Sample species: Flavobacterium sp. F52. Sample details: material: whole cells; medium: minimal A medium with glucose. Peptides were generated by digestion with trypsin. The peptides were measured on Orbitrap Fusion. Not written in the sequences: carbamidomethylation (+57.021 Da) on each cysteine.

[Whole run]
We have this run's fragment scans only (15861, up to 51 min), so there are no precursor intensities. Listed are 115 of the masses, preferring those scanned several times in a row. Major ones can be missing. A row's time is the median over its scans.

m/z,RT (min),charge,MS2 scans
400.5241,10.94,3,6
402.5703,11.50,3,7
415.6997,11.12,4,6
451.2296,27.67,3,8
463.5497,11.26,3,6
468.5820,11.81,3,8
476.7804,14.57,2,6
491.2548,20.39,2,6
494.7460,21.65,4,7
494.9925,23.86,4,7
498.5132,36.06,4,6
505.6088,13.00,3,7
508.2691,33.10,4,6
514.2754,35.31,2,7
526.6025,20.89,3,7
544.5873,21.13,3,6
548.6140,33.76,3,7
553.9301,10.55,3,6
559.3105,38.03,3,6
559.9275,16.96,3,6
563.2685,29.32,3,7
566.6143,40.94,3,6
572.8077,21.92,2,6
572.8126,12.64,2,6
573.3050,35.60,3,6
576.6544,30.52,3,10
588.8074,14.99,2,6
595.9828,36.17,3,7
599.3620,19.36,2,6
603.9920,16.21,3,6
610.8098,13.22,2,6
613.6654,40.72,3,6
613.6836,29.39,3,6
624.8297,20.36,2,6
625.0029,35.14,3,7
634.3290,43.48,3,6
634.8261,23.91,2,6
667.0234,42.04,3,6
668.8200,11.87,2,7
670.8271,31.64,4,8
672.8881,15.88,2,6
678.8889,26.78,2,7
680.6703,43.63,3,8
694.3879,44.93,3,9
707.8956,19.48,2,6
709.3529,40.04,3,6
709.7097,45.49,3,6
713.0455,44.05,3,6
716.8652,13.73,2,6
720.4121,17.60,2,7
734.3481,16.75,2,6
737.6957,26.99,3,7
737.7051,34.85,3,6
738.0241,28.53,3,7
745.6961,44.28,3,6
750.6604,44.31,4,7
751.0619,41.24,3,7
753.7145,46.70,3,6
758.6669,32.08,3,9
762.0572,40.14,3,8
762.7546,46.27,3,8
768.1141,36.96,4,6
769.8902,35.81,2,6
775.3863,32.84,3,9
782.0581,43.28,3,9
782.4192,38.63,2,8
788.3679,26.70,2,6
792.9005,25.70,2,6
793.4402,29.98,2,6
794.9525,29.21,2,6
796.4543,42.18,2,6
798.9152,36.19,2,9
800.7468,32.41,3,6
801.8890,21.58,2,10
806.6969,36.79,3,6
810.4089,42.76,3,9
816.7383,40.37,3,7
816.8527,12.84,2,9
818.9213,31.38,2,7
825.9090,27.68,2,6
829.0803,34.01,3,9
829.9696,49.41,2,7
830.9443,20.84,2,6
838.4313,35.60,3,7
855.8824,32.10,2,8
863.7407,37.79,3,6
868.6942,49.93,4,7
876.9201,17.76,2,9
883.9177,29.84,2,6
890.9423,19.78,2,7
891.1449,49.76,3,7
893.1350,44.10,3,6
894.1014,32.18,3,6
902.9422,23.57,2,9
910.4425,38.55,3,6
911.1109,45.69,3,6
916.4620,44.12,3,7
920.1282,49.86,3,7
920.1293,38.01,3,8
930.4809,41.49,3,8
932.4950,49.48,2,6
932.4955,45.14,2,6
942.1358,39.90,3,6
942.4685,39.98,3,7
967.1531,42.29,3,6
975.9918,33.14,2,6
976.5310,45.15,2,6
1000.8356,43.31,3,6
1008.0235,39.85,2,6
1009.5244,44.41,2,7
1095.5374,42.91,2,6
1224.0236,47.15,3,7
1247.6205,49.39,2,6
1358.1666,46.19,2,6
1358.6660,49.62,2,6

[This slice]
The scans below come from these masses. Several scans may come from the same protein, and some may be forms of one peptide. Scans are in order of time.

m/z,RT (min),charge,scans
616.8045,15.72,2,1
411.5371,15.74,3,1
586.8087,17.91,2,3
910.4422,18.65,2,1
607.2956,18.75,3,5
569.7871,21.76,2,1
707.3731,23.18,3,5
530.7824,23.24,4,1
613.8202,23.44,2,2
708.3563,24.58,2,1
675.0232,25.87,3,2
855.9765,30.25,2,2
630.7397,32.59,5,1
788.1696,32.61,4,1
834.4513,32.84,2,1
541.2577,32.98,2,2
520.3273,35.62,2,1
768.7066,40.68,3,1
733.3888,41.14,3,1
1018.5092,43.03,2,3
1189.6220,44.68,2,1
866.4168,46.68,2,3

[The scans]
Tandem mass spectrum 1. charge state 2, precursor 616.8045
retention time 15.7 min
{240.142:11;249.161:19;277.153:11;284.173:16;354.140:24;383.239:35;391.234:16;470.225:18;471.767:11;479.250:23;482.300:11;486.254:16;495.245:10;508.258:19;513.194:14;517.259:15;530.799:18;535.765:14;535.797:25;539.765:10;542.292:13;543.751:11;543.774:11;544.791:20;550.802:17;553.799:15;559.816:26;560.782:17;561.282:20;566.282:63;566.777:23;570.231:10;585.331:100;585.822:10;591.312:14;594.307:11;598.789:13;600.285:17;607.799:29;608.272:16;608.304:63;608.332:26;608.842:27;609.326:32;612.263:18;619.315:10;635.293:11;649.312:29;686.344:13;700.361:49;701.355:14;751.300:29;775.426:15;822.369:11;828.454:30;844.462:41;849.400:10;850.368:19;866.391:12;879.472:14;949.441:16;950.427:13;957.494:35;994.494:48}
Sequence: THDSFYVVHK - near certain
Matched peaks: y2+ = 284.173 | b3+ = 354.140 | y3+ = 383.239 | y4+ = 482.300 | internal-DSFY = 513.194 | b9++ = 543.751 | y9++ = 566.282 | b5-H2O+ = 570.231 | parent-H2O++ = 607.799 | b6+ = 751.300 | b7+ = 850.368 | y7+ = 879.472 | b8+ = 949.441 | y8+ = 994.494

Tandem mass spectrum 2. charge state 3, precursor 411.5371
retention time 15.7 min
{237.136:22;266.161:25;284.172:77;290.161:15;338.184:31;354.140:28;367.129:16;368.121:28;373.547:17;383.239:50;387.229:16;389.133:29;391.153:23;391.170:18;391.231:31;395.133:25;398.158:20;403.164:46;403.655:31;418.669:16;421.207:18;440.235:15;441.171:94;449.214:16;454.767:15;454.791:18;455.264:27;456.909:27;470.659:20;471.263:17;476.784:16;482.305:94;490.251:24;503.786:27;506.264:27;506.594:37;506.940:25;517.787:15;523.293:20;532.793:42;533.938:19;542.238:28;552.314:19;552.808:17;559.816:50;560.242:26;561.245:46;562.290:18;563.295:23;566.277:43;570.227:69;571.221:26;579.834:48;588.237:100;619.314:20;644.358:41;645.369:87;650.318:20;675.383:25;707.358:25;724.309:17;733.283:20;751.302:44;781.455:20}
Same neutral mass as scan 1, in a different charge state and at about the same time. Recurring here: that scan's b3+, b6+, y2+, y3+, y4+ and y9++.
Sequence: THDSFYVVHK - near certain
Matched peaks: y2-H2O+ = 266.161 | y2+ = 284.172 | b3+ = 354.140 | y3+ = 383.239 | y7++ = 440.235 | b4+ = 441.171 | y4+ = 482.305 | a5+ = 560.242 | y9++ = 566.277 | b5-H2O+ = 570.227 | b5+ = 588.237 | y5+ = 645.369 | b6-H2O+ = 733.283 | b6+ = 751.302

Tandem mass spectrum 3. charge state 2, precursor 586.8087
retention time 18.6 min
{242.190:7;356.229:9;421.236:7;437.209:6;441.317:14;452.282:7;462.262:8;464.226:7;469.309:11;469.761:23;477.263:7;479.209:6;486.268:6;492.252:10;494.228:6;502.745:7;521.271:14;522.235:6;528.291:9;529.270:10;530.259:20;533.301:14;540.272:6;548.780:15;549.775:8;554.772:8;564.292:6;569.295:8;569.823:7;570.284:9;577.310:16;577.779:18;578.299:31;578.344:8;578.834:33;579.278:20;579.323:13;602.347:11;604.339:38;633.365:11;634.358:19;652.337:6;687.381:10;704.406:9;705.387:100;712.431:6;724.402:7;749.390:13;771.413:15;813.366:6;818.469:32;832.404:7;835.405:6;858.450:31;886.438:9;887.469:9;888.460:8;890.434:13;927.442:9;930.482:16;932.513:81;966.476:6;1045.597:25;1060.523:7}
Sequence: SNISHLCLTK - very likely
Matched peaks: y8-H2O++ = 477.263 | y8++ = 486.268 | y4+ = 521.271 | parent-NH3++ = 578.299 | y5+ = 634.358 | b6+ = 652.337 | y6+ = 771.413 | y7+ = 858.450

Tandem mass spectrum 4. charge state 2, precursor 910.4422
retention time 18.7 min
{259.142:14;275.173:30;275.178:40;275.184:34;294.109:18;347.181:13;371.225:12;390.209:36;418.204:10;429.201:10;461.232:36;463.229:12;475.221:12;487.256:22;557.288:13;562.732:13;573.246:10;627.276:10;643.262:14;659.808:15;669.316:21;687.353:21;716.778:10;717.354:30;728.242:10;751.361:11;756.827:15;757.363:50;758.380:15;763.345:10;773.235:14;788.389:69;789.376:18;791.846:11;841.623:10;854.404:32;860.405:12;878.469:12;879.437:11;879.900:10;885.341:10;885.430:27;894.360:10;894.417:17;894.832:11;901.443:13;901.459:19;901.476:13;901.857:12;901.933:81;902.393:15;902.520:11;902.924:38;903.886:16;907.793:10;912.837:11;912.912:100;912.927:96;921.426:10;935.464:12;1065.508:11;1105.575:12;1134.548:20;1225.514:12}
Sequence: IKEDAEAQFAQQADQK - near certain
Matched peaks: y2+ = 275.173 | b3+ = 371.225 | internal-AQFA = 418.204 | y4+ = 461.232 | b5+ = 557.288 | b6-NH3+ = 669.316 | y6+ = 717.354 | b7+ = 757.363 | y7+ = 788.389 | b8+ = 885.430 | parent-H2O++ = 901.443 | parent-NH3++ = 901.933 | y8+ = 935.464 | y10+ = 1134.548

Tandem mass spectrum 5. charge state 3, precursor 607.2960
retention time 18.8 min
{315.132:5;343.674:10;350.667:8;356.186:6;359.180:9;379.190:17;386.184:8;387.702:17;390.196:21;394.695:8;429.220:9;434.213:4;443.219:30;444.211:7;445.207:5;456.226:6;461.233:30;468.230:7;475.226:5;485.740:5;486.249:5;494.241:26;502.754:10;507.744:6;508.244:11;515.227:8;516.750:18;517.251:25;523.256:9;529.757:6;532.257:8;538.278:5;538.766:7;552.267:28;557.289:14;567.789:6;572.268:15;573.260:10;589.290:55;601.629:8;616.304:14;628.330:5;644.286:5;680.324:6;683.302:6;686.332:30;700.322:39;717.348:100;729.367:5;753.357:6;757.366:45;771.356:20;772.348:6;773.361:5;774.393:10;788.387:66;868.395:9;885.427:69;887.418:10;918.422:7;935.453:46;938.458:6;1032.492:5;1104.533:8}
The same neutral mass as scan 4, in a different charge state and at about the same time. Shared peaks include that scan's b5+, b7+, b8+, y4+, y6+, y7+ and y8+.
Sequence: IKEDAEAQFAQQADQK - near certain
Matched peaks: b6++ = 343.674 | y6-NH3++ = 350.667 | y6++ = 359.180 | b7++ = 379.190 | y7-NH3++ = 386.184 | y3+ = 390.196 | y7++ = 394.695 | b8-H2O++ = 434.213 | b8++ = 443.219 | y4-NH3+ = 444.211 | y4+ = 461.233 | y8++ = 468.230 | internal-QFAQ = 475.226 | b4+ = 486.249 | b9-H2O++ = 507.744 | b9-NH3++ = 508.244 | b9++ = 516.750 | y9-H2O++ = 523.256 | y9++ = 532.257 | b10++ = 552.267 | b5+ = 557.289 | y5-NH3+ = 572.268 | y5+ = 589.290 | parent-NH3+++ = 601.629 | b11++ = 616.304 | b12++ = 680.324 | b6+ = 686.332 | y6-NH3+ = 700.322 | y6+ = 717.348 | b7+ = 757.366 | y7-NH3+ = 771.356 | b14++ = 773.361 | y7+ = 788.387 | b8-NH3+ = 868.395 | b8+ = 885.427 | y8-NH3+ = 918.422 | y8+ = 935.453 | b9+ = 1032.492

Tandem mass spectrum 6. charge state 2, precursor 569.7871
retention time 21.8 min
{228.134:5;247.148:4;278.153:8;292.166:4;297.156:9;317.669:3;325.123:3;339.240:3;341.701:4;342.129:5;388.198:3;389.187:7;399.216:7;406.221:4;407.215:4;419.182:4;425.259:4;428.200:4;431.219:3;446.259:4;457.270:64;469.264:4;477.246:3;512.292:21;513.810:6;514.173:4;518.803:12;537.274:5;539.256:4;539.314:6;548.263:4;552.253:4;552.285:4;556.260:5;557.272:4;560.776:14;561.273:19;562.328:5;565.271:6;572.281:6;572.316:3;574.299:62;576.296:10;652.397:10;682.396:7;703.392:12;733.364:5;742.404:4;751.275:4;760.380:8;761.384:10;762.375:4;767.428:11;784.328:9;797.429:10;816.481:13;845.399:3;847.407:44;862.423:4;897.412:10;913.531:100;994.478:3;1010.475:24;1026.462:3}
Sequence: KYSWPAQMK - near certain
Matched peaks: y2+ = 278.153 | b2+ = 292.166 | internal-PAQ = 297.156 | y3-H2O+ = 388.198 | y3-NH3+ = 389.187 | b7++ = 431.219 | y4+ = 477.246 | y5-NH3+ = 557.272 | parent-H2O++ = 560.776 | parent-NH3++ = 561.273 | b4+ = 565.271 | y5+ = 574.299 | b6+ = 733.364 | y6+ = 760.380 | y7+ = 847.407 | y8+ = 1010.475

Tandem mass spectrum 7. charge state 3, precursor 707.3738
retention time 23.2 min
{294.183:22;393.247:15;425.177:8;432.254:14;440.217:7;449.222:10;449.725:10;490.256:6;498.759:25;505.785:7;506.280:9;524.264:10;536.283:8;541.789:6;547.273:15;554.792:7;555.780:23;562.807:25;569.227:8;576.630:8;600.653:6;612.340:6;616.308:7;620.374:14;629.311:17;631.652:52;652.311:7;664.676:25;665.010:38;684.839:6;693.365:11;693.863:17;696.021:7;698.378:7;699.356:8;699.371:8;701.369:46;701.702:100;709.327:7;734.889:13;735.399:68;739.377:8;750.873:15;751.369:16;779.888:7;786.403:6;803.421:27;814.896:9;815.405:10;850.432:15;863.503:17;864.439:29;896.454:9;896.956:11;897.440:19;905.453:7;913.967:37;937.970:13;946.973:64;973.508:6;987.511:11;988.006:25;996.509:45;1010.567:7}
Sequence: KVTGEHSGTVNFKDGAVVFK - near certain
Matched peaks: y2+ = 294.183 | y3+ = 393.247 | internal-TGEH = 425.177 | y8++ = 432.254 | b9-H2O++ = 440.217 | b9++ = 449.222 | b9++ M+1 = 449.725 | b10++ = 498.759 | y9++ = 505.785 | b11-NH3++ = 547.273 | b11++ = 555.780 | y10++ = 562.807 | y11++ = 612.340 | y6+ = 620.374 | b12++ = 629.311 | y18+++ = 631.652 | y19+++ = 664.676 | y19+++ M+1 = 665.010 | b13-NH3++ = 684.839 | b13++ = 693.365 | b13++ M+1 = 693.863 | parent-H2O+++ = 701.369 | parent-NH3+++ = 701.702 | y14++ = 734.889 | y7+ = 735.399 | b7+ = 739.377 | b14++ = 750.873 | b14++ M+1 = 751.369 | y15++ = 803.421 | b16++ = 814.896 | y8+ = 863.503 | b17++ = 864.439 | y17++ = 896.454 | y17++ M+1 = 896.956 | b9+ = 897.440 | b18-NH3++ = 905.453 | b18++ = 913.967 | y18-H2O++ = 937.970 | y18++ = 946.973 | b19++ = 987.511 | y19-NH3++ = 988.006 | b10+ = 996.509 | y9+ = 1010.567

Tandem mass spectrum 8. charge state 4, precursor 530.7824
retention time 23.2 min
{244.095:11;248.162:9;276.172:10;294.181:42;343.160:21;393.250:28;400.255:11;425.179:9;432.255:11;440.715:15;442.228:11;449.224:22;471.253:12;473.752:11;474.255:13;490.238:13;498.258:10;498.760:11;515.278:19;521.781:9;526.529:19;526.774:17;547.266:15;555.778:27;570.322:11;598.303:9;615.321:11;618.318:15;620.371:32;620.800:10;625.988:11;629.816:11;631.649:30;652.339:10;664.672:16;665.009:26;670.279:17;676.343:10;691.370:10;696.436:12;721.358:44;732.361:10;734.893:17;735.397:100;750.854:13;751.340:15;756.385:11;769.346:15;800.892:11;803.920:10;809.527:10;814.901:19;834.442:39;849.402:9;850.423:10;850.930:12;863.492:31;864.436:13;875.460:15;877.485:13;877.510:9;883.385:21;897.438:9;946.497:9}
Same neutral mass as scan 7, at another charge and at about the same time. Shared peaks include scan 7's y3+, y6+, y7+, y8+, y8++, y14++, y18+++ and y19+++.
Sequence: KVTGEHSGTVNFKDGAVVFK - near certain
Matched peaks: y2-H2O+ = 276.172 | y2+ = 294.181 | internal-DGAV = 343.160 | y3+ = 393.250 | internal-TGEH = 425.179 | y8++ = 432.255 | b9-NH3++ = 440.715 | b9++ = 449.224 | b10-NH3++ = 490.238 | b5-NH3+ = 498.258 | b10++ = 498.760 | b5+ = 515.278 | parent-NH3++++ = 526.529 | b11-NH3++ = 547.266 | b11++ = 555.778 | y6+ = 620.371 | b12-NH3++ = 620.800 | y18+++ = 631.649 | b6+ = 652.339 | y19+++ = 664.672 | y19+++ M+1 = 665.009 | y13++ = 691.370 | b7-H2O+ = 721.358 | y14++ = 734.893 | y7+ = 735.397 | b16++ = 814.901 | y8+ = 863.492 | b17++ = 864.436 | b9+ = 897.438

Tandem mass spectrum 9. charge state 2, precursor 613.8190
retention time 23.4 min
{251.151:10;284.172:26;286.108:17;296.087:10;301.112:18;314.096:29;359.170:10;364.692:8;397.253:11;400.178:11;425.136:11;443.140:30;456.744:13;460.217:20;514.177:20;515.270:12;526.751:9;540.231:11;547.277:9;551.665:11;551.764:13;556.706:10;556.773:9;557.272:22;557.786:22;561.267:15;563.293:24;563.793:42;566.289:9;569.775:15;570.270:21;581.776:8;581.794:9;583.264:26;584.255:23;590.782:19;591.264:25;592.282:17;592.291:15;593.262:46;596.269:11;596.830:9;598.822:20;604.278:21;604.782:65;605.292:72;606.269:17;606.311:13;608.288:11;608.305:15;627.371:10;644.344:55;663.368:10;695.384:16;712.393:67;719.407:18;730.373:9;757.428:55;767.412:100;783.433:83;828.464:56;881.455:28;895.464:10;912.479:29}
Sequence: TPFNPLSSAHR - very likely
Matched peaks: b4+ = 460.217 | b5+ = 557.272 | y10++ = 563.293 | y7+ = 767.412 | y8+ = 881.455

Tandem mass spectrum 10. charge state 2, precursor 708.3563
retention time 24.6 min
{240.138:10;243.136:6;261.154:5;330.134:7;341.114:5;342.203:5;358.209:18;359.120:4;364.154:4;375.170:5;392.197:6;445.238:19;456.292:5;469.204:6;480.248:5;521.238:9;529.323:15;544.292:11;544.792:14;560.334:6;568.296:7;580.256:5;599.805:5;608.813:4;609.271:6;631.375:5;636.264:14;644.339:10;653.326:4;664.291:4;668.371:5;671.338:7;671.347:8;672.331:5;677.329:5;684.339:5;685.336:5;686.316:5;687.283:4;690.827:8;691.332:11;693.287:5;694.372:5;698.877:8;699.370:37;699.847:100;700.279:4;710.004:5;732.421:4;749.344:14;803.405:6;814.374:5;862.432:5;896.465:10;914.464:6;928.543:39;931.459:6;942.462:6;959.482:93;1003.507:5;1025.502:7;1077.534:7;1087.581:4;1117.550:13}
Sequence: NALNAQNMISPGGK isolated at M+1 - likely
Matched peaks: y3+ = 261.154 | y4+ = 358.209 | y5+ = 445.238 | y7-H2O+ = 671.347 | y7-NH3+ = 672.331 | y8+ = 803.405 | y9+ = 931.459

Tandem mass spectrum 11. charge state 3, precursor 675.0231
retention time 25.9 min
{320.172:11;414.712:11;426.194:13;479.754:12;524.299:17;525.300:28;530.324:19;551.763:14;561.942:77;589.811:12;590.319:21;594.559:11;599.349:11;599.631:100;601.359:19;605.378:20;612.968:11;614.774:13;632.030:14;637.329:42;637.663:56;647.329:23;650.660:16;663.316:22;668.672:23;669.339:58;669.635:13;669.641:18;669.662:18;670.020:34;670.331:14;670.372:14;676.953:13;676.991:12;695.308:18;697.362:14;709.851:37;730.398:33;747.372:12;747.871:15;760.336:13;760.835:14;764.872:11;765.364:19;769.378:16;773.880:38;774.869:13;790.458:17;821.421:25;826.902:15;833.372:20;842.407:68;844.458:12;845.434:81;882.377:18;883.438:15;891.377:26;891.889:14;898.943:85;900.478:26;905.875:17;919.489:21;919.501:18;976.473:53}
Sequence: ILIHQANEKMDEAIIER - near certain
Matched peaks: y7-NH3++ = 414.712 | b9++ = 524.299 | y4+ = 530.324 | y14+++ = 561.942 | b10++ = 589.811 | y15+++ = 599.631 | y5+ = 601.359 | b5+ = 605.378 | y16+++ = 637.329 | y16+++ M+1 = 637.663 | b11++ = 647.329 | parent-NH3+++ = 669.339 | y12++ = 709.851 | y6+ = 730.398 | b13++ = 747.372 | b13++ M+1 = 747.871 | y13-H2O++ = 764.872 | y13-NH3++ = 765.364 | y13++ = 773.880 | b7+ = 790.458 | y14++ = 842.407 | y7+ = 845.434 | y15++ = 898.943 | b8+ = 919.501 | y8+ = 976.473

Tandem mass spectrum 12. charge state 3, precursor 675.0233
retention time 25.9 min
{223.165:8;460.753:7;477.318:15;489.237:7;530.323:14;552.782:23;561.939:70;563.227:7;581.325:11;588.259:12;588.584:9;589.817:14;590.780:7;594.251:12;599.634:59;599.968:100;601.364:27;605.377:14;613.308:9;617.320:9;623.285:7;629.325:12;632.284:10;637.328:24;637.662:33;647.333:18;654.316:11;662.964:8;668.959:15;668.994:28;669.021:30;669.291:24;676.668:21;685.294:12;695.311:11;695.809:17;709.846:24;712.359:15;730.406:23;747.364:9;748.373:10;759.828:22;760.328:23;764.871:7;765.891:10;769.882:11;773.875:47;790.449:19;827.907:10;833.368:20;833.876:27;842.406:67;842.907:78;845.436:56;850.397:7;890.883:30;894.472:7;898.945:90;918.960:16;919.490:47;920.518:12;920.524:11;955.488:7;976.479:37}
Same precursor as scan 11 and at about the same time. Shared peaks include that scan's y8+, y12++, y13++, y14++, y14+++, y15++, y15+++ and y16+++.
Sequence: ILIHQANEKMDEAIIER - near certain
Matched peaks: b4+ = 477.318 | y4+ = 530.323 | y9++ = 552.782 | y14+++ = 561.939 | b10++ = 589.817 | y15+++ = 599.634 | y15+++ M+1 = 599.968 | y5+ = 601.364 | b5+ = 605.377 | y10++ = 617.320 | y16+++ = 637.328 | y16+++ M+1 = 637.662 | b11++ = 647.333 | parent-H2O+++ = 669.021 | y12++ = 709.846 | y6+ = 730.406 | b13++ = 747.364 | y13-H2O++ = 764.871 | y13++ = 773.875 | b7+ = 790.449 | y14-NH3++ = 833.876 | y14++ = 842.406 | y14++ M+1 = 842.907 | y7+ = 845.436 | y15++ = 898.945 | b8+ = 919.490 | y16++ = 955.488 | y8+ = 976.479

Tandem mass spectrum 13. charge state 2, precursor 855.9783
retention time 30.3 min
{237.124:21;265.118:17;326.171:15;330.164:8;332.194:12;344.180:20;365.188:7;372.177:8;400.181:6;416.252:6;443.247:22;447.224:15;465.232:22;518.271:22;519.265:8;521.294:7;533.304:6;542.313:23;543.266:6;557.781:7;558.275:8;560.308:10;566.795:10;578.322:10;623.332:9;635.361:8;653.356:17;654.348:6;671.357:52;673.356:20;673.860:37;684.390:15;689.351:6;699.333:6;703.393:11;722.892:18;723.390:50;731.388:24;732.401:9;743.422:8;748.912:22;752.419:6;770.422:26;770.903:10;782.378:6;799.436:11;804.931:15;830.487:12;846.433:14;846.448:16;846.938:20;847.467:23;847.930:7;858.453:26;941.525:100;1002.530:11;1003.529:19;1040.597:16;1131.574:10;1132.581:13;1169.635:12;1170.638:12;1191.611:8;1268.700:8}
Sequence: LTEVVEVPLPTKEEK - near certain
Matched peaks: b3-H2O+ = 326.171 | internal-TEV = 330.164 | b3+ = 344.180 | b4+ = 443.247 | b5+ = 542.313 | b6+ = 671.357 | y12++ = 684.390 | y6+ = 731.388 | y13++ = 748.912 | b7-H2O+ = 752.419 | b7+ = 770.422 | y14++ = 799.436 | parent-NH3++ = 847.467 | y8+ = 941.525 | y9+ = 1040.597 | y10+ = 1169.635 | y10+ M+1 = 1170.638 | y11+ = 1268.700

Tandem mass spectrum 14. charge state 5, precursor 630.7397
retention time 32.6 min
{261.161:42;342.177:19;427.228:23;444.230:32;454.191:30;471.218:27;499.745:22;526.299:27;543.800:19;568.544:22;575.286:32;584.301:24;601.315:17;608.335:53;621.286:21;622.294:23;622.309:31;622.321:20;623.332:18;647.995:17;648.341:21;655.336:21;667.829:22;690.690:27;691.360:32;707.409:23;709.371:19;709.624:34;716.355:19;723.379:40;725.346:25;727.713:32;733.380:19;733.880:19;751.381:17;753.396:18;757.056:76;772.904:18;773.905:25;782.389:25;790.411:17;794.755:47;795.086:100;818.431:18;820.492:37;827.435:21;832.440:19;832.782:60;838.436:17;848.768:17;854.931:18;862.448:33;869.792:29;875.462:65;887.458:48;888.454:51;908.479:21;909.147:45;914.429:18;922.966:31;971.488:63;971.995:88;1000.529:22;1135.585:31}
Sequence: ALNQVEIIAQKPHYVGSTNHELVANYLK - near certain
Matched peaks: internal-NQV = 342.177 | b4+ = 427.228 | internal-NQVE = 471.218 | b5+ = 526.299 | y9++ = 543.800 | y5+ = 608.335 | y17+++ = 647.995 | b6+ = 655.336 | y18+++ = 690.690 | y6+ = 707.409 | y13++ = 723.379 | y19+++ = 733.380 | y20+++ = 757.056 | y14++ = 772.904 | y21+++ = 794.755 | y21+++ M+1 = 795.086 | y7+ = 820.492 | y22+++ = 832.440 | y23+++ = 875.462 | y24+++ = 908.479 | y16++ = 922.966 | y17++ = 971.488 | y17++ M+1 = 971.995

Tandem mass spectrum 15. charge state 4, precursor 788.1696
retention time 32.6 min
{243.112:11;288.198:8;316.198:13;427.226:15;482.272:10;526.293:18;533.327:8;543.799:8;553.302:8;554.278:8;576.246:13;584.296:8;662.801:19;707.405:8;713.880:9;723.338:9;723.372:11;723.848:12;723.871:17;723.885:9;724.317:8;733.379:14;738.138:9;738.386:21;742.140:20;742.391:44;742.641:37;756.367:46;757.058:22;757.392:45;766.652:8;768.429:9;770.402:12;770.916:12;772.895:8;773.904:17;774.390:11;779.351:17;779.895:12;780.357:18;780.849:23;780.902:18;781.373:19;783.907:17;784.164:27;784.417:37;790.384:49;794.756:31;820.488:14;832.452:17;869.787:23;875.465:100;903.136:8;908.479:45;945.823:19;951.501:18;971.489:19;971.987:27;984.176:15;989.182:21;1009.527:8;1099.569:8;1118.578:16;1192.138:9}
Same neutral mass as scan 14, at another charge and at about the same time. Shared peaks include that scan's y14++, y17++, y19+++, y20+++, y21+++, y22+++, y23+++ and y24+++.
Sequence: ALNQVEIIAQKPHYVGSTNHELVANYLK - very likely
Matched peaks: b4+ = 427.226 | b5+ = 526.293 | y9++ = 543.799 | y6+ = 707.405 | y13++ = 723.372 | y13++ M+1 = 723.871 | y19+++ = 733.379 | y26++++ = 742.140 | y26++++ M+1 = 742.391 | y26++++ M+2 = 742.641 | y20+++ = 757.058 | y20+++ M+1 = 757.392 | b7+ = 768.429 | y14++ = 772.895 | parent-NH3++++ = 783.907 | parent-NH3++++ M+1 = 784.164 | parent-NH3++++ M+2 = 784.417 | y21+++ = 794.756 | y7+ = 820.488 | y22+++ = 832.452 | y23+++ = 875.465 | y24+++ = 908.479 | y17++ = 971.489 | y17++ M+1 = 971.987 | y26+++ = 989.182 | y19++ = 1099.569

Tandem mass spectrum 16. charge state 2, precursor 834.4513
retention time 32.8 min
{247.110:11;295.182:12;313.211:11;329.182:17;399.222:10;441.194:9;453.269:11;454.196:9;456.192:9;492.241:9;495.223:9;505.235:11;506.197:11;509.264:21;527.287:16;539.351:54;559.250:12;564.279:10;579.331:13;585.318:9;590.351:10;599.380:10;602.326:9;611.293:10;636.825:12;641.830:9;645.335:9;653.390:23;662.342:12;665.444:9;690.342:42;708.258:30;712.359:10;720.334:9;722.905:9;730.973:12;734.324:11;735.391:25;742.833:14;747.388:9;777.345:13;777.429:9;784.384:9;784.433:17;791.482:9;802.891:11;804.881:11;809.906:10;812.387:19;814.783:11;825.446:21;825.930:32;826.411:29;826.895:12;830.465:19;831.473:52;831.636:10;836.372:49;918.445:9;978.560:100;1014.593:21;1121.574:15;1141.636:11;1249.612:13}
Sequence: TPISQYPDINPPVVK - very likely
Matched peaks: internal-ISQ = 329.182 | b4+ = 399.222 | internal-ISQY = 492.241 | b5-H2O+ = 509.264 | b5+ = 527.287 | y5+ = 539.351 | y6+ = 653.390 | b6+ = 690.342 | y13++ = 735.391 | parent-H2O++ = 825.446 | parent-NH3++ = 825.930 | y9+ = 978.560 | y10+ = 1141.636

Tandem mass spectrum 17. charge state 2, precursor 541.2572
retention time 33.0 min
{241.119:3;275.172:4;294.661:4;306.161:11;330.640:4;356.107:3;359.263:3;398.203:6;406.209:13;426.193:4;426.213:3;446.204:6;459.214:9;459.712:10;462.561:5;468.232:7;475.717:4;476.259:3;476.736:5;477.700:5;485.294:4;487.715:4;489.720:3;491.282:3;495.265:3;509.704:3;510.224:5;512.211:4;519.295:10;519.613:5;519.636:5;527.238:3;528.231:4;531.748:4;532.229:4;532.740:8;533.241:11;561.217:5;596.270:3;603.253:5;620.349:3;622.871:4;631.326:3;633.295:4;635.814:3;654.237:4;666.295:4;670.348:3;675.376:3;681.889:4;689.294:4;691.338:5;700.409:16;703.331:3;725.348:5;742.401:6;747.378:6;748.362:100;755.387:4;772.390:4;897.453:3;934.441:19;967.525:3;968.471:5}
Sequence: FWGGDLMQK - near certain
Matched peaks: y2+ = 275.172 | a2+ = 306.161 | y3+ = 406.209 | y8-NH3++ = 459.214 | y8-NH3++ M+1 = 459.712 | y4+ = 519.295 | parent-NH3++ = 532.740 | y6+ = 691.338 | y7+ = 748.362 | y8+ = 934.441

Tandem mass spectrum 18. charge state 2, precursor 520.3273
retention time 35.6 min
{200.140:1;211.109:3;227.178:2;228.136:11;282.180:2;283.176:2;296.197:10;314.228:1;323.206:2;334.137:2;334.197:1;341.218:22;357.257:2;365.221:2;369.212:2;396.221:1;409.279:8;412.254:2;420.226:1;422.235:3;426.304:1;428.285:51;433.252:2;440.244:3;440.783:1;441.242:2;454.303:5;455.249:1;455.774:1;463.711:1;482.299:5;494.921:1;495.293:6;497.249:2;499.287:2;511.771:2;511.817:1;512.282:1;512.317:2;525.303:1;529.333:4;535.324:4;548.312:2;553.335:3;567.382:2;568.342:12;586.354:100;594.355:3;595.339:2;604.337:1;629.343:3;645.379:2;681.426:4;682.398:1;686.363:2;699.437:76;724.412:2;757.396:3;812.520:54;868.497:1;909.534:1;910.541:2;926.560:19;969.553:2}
Sequence: LNLLGTPLAK - near certain
Matched peaks: a2+ = 200.140 | b2-NH3+ = 211.109 | b2+ = 228.136 | internal-PLA = 282.180 | b3-H2O+ = 323.206 | b3+ = 341.218 | internal-LGTP = 369.212 | a4+ = 426.304 | y4+ = 428.285 | b4+ = 454.303 | parent-NH3++ = 511.817 | y5+ = 529.333 | y6-H2O+ = 568.342 | y6+ = 586.354 | b6-H2O+ = 594.355 | b6-NH3+ = 595.339 | y7-H2O+ = 681.426 | y7+ = 699.437 | y8+ = 812.520 | y9-NH3+ = 909.534 | y9+ = 926.560

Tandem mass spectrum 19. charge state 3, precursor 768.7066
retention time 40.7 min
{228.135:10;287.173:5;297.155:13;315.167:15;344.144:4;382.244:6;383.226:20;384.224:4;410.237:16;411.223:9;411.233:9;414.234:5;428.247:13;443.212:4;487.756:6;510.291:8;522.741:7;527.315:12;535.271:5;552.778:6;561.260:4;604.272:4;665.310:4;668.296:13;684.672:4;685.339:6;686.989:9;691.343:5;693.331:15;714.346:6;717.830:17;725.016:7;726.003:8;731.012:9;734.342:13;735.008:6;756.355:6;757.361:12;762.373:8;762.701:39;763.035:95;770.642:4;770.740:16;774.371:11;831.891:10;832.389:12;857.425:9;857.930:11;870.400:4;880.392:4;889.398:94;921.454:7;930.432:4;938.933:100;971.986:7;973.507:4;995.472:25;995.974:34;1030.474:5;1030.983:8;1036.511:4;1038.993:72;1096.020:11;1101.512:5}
Sequence: LNSLVDDLVQYSSHTAQEER - near certain
Matched peaks: b2+ = 228.135 | a3+ = 287.173 | b3-H2O+ = 297.155 | b3+ = 315.167 | internal-DDL = 344.144 | b4-H2O+ = 410.237 | b4-NH3+ = 411.223 | internal-NSLV = 414.234 | b4+ = 428.247 | internal-LVDD = 443.212 | b5-NH3+ = 510.291 | y9++ = 522.741 | b5+ = 527.315 | y4+ = 561.260 | y10++ = 604.272 | y11++ = 668.296 | y12++ = 717.830 | y19+++ = 731.012 | b7+ = 757.361 | parent-H2O+++ = 762.701 | parent-NH3+++ = 763.035 | y13++ = 774.371 | y14++ = 831.891 | y14++ M+1 = 832.389 | y7+ = 870.400 | y15-H2O++ = 880.392 | y15++ = 889.398 | y16-NH3++ = 930.432 | y16++ = 938.933 | y17++ = 995.472 | y17++ M+1 = 995.974 | y18-NH3++ = 1030.474 | y18-NH3++ M+1 = 1030.983 | y18++ = 1038.993 | y19++ = 1096.020

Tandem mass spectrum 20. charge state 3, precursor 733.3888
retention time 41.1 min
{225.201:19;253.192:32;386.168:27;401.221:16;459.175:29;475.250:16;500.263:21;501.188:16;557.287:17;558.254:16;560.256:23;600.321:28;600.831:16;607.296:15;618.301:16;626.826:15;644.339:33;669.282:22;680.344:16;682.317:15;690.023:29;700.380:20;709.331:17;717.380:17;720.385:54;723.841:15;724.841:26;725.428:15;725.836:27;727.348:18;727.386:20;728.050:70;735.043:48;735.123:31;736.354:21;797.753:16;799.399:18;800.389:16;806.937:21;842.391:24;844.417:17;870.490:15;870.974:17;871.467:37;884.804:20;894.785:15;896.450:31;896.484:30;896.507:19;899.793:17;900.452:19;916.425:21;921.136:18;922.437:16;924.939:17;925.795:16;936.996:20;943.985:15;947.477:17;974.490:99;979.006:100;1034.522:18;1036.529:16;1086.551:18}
Sequence: IQSEQNVLSISEFNAIIHR - very likely
Matched peaks: y8++ = 500.263 | y10++ = 600.321 | b6-H2O+ = 682.317 | y12++ = 700.380 | parent-H2O+++ = 727.386 | b7+ = 799.399 | y14++ = 806.937 | y7+ = 870.490 | y15++ = 870.974 | y17++ = 979.006 | y18-NH3++ = 1034.522 | y9+ = 1086.551

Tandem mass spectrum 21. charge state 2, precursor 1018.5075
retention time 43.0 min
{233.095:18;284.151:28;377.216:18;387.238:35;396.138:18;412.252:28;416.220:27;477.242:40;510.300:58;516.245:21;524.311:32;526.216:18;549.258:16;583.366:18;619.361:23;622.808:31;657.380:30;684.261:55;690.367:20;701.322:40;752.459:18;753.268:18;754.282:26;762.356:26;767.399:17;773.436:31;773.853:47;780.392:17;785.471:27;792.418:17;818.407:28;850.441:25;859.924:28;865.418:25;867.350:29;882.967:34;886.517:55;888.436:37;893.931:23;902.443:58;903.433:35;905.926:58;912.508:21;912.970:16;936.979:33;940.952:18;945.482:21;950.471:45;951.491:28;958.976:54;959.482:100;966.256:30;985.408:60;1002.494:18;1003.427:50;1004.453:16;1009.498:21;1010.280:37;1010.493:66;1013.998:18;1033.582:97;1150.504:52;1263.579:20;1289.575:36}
Sequence: TFKPWIIFPNENDNSLT - very likely
Matched peaks: b3+ = 377.216 | y4-H2O+ = 416.220 | y5+ = 549.258 | internal-PNENDN = 684.261 | b6+ = 773.436 | b7+ = 886.517 | b15-NH3++ = 893.931 | b15++ = 902.443 | b16-NH3++ = 950.471 | b16++ = 958.976 | y16-NH3++ = 959.482 | y9-H2O+ = 985.408 | y9+ = 1003.427 | parent-H2O++ = 1009.498 | b8+ = 1033.582 | y10+ = 1150.504 | y11+ = 1263.579

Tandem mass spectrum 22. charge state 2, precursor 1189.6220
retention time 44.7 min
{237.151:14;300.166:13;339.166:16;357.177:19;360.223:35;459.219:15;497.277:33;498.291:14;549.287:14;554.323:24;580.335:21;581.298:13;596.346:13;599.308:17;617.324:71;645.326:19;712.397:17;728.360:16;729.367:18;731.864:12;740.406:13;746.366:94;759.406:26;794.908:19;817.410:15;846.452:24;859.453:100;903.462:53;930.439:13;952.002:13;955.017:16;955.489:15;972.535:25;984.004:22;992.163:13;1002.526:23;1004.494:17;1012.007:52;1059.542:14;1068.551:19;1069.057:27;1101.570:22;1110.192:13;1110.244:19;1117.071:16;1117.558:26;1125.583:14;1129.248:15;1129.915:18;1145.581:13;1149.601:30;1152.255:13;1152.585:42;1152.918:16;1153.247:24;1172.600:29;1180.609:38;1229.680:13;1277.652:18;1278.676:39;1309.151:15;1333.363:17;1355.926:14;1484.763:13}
Sequence: IEIGGFEILEGAFVGSYVHVNK - near certain
Matched peaks: internal-EIGG = 357.177 | y3+ = 360.223 | y4+ = 497.277 | y5+ = 596.346 | b6-H2O+ = 599.308 | b6+ = 617.324 | b7-H2O+ = 728.360 | b7+ = 746.366 | y6+ = 759.406 | y7+ = 846.452 | b8+ = 859.453 | y8+ = 903.462 | b9+ = 972.535 | y9+ = 1002.526 | y19++ = 1012.007 | b20++ = 1059.542 | y20++ = 1068.551 | y20++ M+1 = 1069.057 | b10+ = 1101.570 | y10+ = 1149.601 | parent-H2O++ = 1180.609 | y12+ = 1277.652

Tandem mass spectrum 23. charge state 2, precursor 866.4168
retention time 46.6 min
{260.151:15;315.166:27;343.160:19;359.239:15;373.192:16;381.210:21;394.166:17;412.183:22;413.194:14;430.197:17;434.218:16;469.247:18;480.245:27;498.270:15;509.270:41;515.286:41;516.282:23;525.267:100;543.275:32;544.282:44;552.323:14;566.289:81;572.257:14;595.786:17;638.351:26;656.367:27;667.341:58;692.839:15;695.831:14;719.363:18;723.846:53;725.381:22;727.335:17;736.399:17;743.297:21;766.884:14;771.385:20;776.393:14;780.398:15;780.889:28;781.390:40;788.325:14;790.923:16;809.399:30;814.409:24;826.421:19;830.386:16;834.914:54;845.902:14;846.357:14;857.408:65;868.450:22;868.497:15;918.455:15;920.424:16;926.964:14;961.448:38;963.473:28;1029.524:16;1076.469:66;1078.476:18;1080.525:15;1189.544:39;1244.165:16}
Sequence: NGLGSILDM[+15.9949]FTGGAFSK isolated at M+1 - very likely
Matched peaks: internal-GLGS = 315.166 | y3+ = 381.210 | b5-NH3+ = 412.183 | y5+ = 509.270 | b6-NH3+ = 525.267 | y6+ = 566.289 | b7-NH3+ = 638.351 | y7+ = 667.341 | y14++ = 723.846 | y15-H2O++ = 771.385 | y15++ = 780.398 | y8+ = 814.409 | parent-NH3++ = 857.408 | y9+ = 961.448 | y10+ = 1076.469 | y11+ = 1189.544

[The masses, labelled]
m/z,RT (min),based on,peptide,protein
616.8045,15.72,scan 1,THDSFYVVHK,Nucleotidyltransferase substrate binding domain protein (A0AAC9CYG6)
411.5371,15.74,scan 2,THDSFYVVHK,Nucleotidyltransferase substrate binding domain protein (A0AAC9CYG6)
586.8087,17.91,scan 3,SNISHLCLTK,Nucleotidyltransferase substrate binding domain protein (A0AAC9CYG6)
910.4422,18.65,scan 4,IKEDAEAQFAQQADQK,-
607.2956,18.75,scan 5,IKEDAEAQFAQQADQK,-
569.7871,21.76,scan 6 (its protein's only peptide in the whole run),KYSWPAQMK,Uncharacterized protein (A0AAC9D2Q5) (rests on one peptide)
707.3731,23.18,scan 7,KVTGEHSGTVNFKDGAVVFK,-
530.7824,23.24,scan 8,KVTGEHSGTVNFKDGAVVFK,-
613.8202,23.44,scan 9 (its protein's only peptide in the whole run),TPFNPLSSAHR,"Alpha-1,2-mannosidase (A0A444VTN8) (rests on one peptide)"
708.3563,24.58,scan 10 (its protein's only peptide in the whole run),NALNAQNMISPGGK isolated at M+1 (uncertain),"Hydrophobic/amphiphilic exporter-1, HAE1 family (A0ABY0LC58), if the peptide is right (rests on one peptide)"
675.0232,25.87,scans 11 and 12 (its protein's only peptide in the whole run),ILIHQANEKMDEAIIER,3-oxoacyl-ACP synthase (A0A444VWK6) (rests on one peptide)
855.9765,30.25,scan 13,LTEVVEVPLPTKEEK,-
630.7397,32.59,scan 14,ALNQVEIIAQKPHYVGSTNHELVANYLK,Vacuolar membrane protease (A0ABY0LD20)
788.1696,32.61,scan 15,ALNQVEIIAQKPHYVGSTNHELVANYLK,Vacuolar membrane protease (A0ABY0LD20)
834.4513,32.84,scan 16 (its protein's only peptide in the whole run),TPISQYPDINPPVVK,"Hydrophobic/amphiphilic exporter-1, HAE1 family (A0ABY0LC58) (rests on one peptide)"
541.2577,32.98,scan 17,FWGGDLMQK,lpxB
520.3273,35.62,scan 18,LNLLGTPLAK,-
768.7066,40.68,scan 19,LNSLVDDLVQYSSHTAQEER,-
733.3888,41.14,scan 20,IQSEQNVLSISEFNAIIHR,-
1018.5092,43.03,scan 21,TFKPWIIFPNENDNSLT,panD
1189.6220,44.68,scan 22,IEIGGFEILEGAFVGSYVHVNK,-
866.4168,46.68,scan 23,NGLGSILDM[+15.9949]FTGGAFSK isolated at M+1,secY

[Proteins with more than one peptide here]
- Scans 1, 2 and 3: 2 peptides of Nucleotidyltransferase substrate binding domain protein (BB050_00168, A0AAC9CYG6, Flavobacterium anhuiense). These scans cover residues 52-61 and 260-269 of its 639 residues.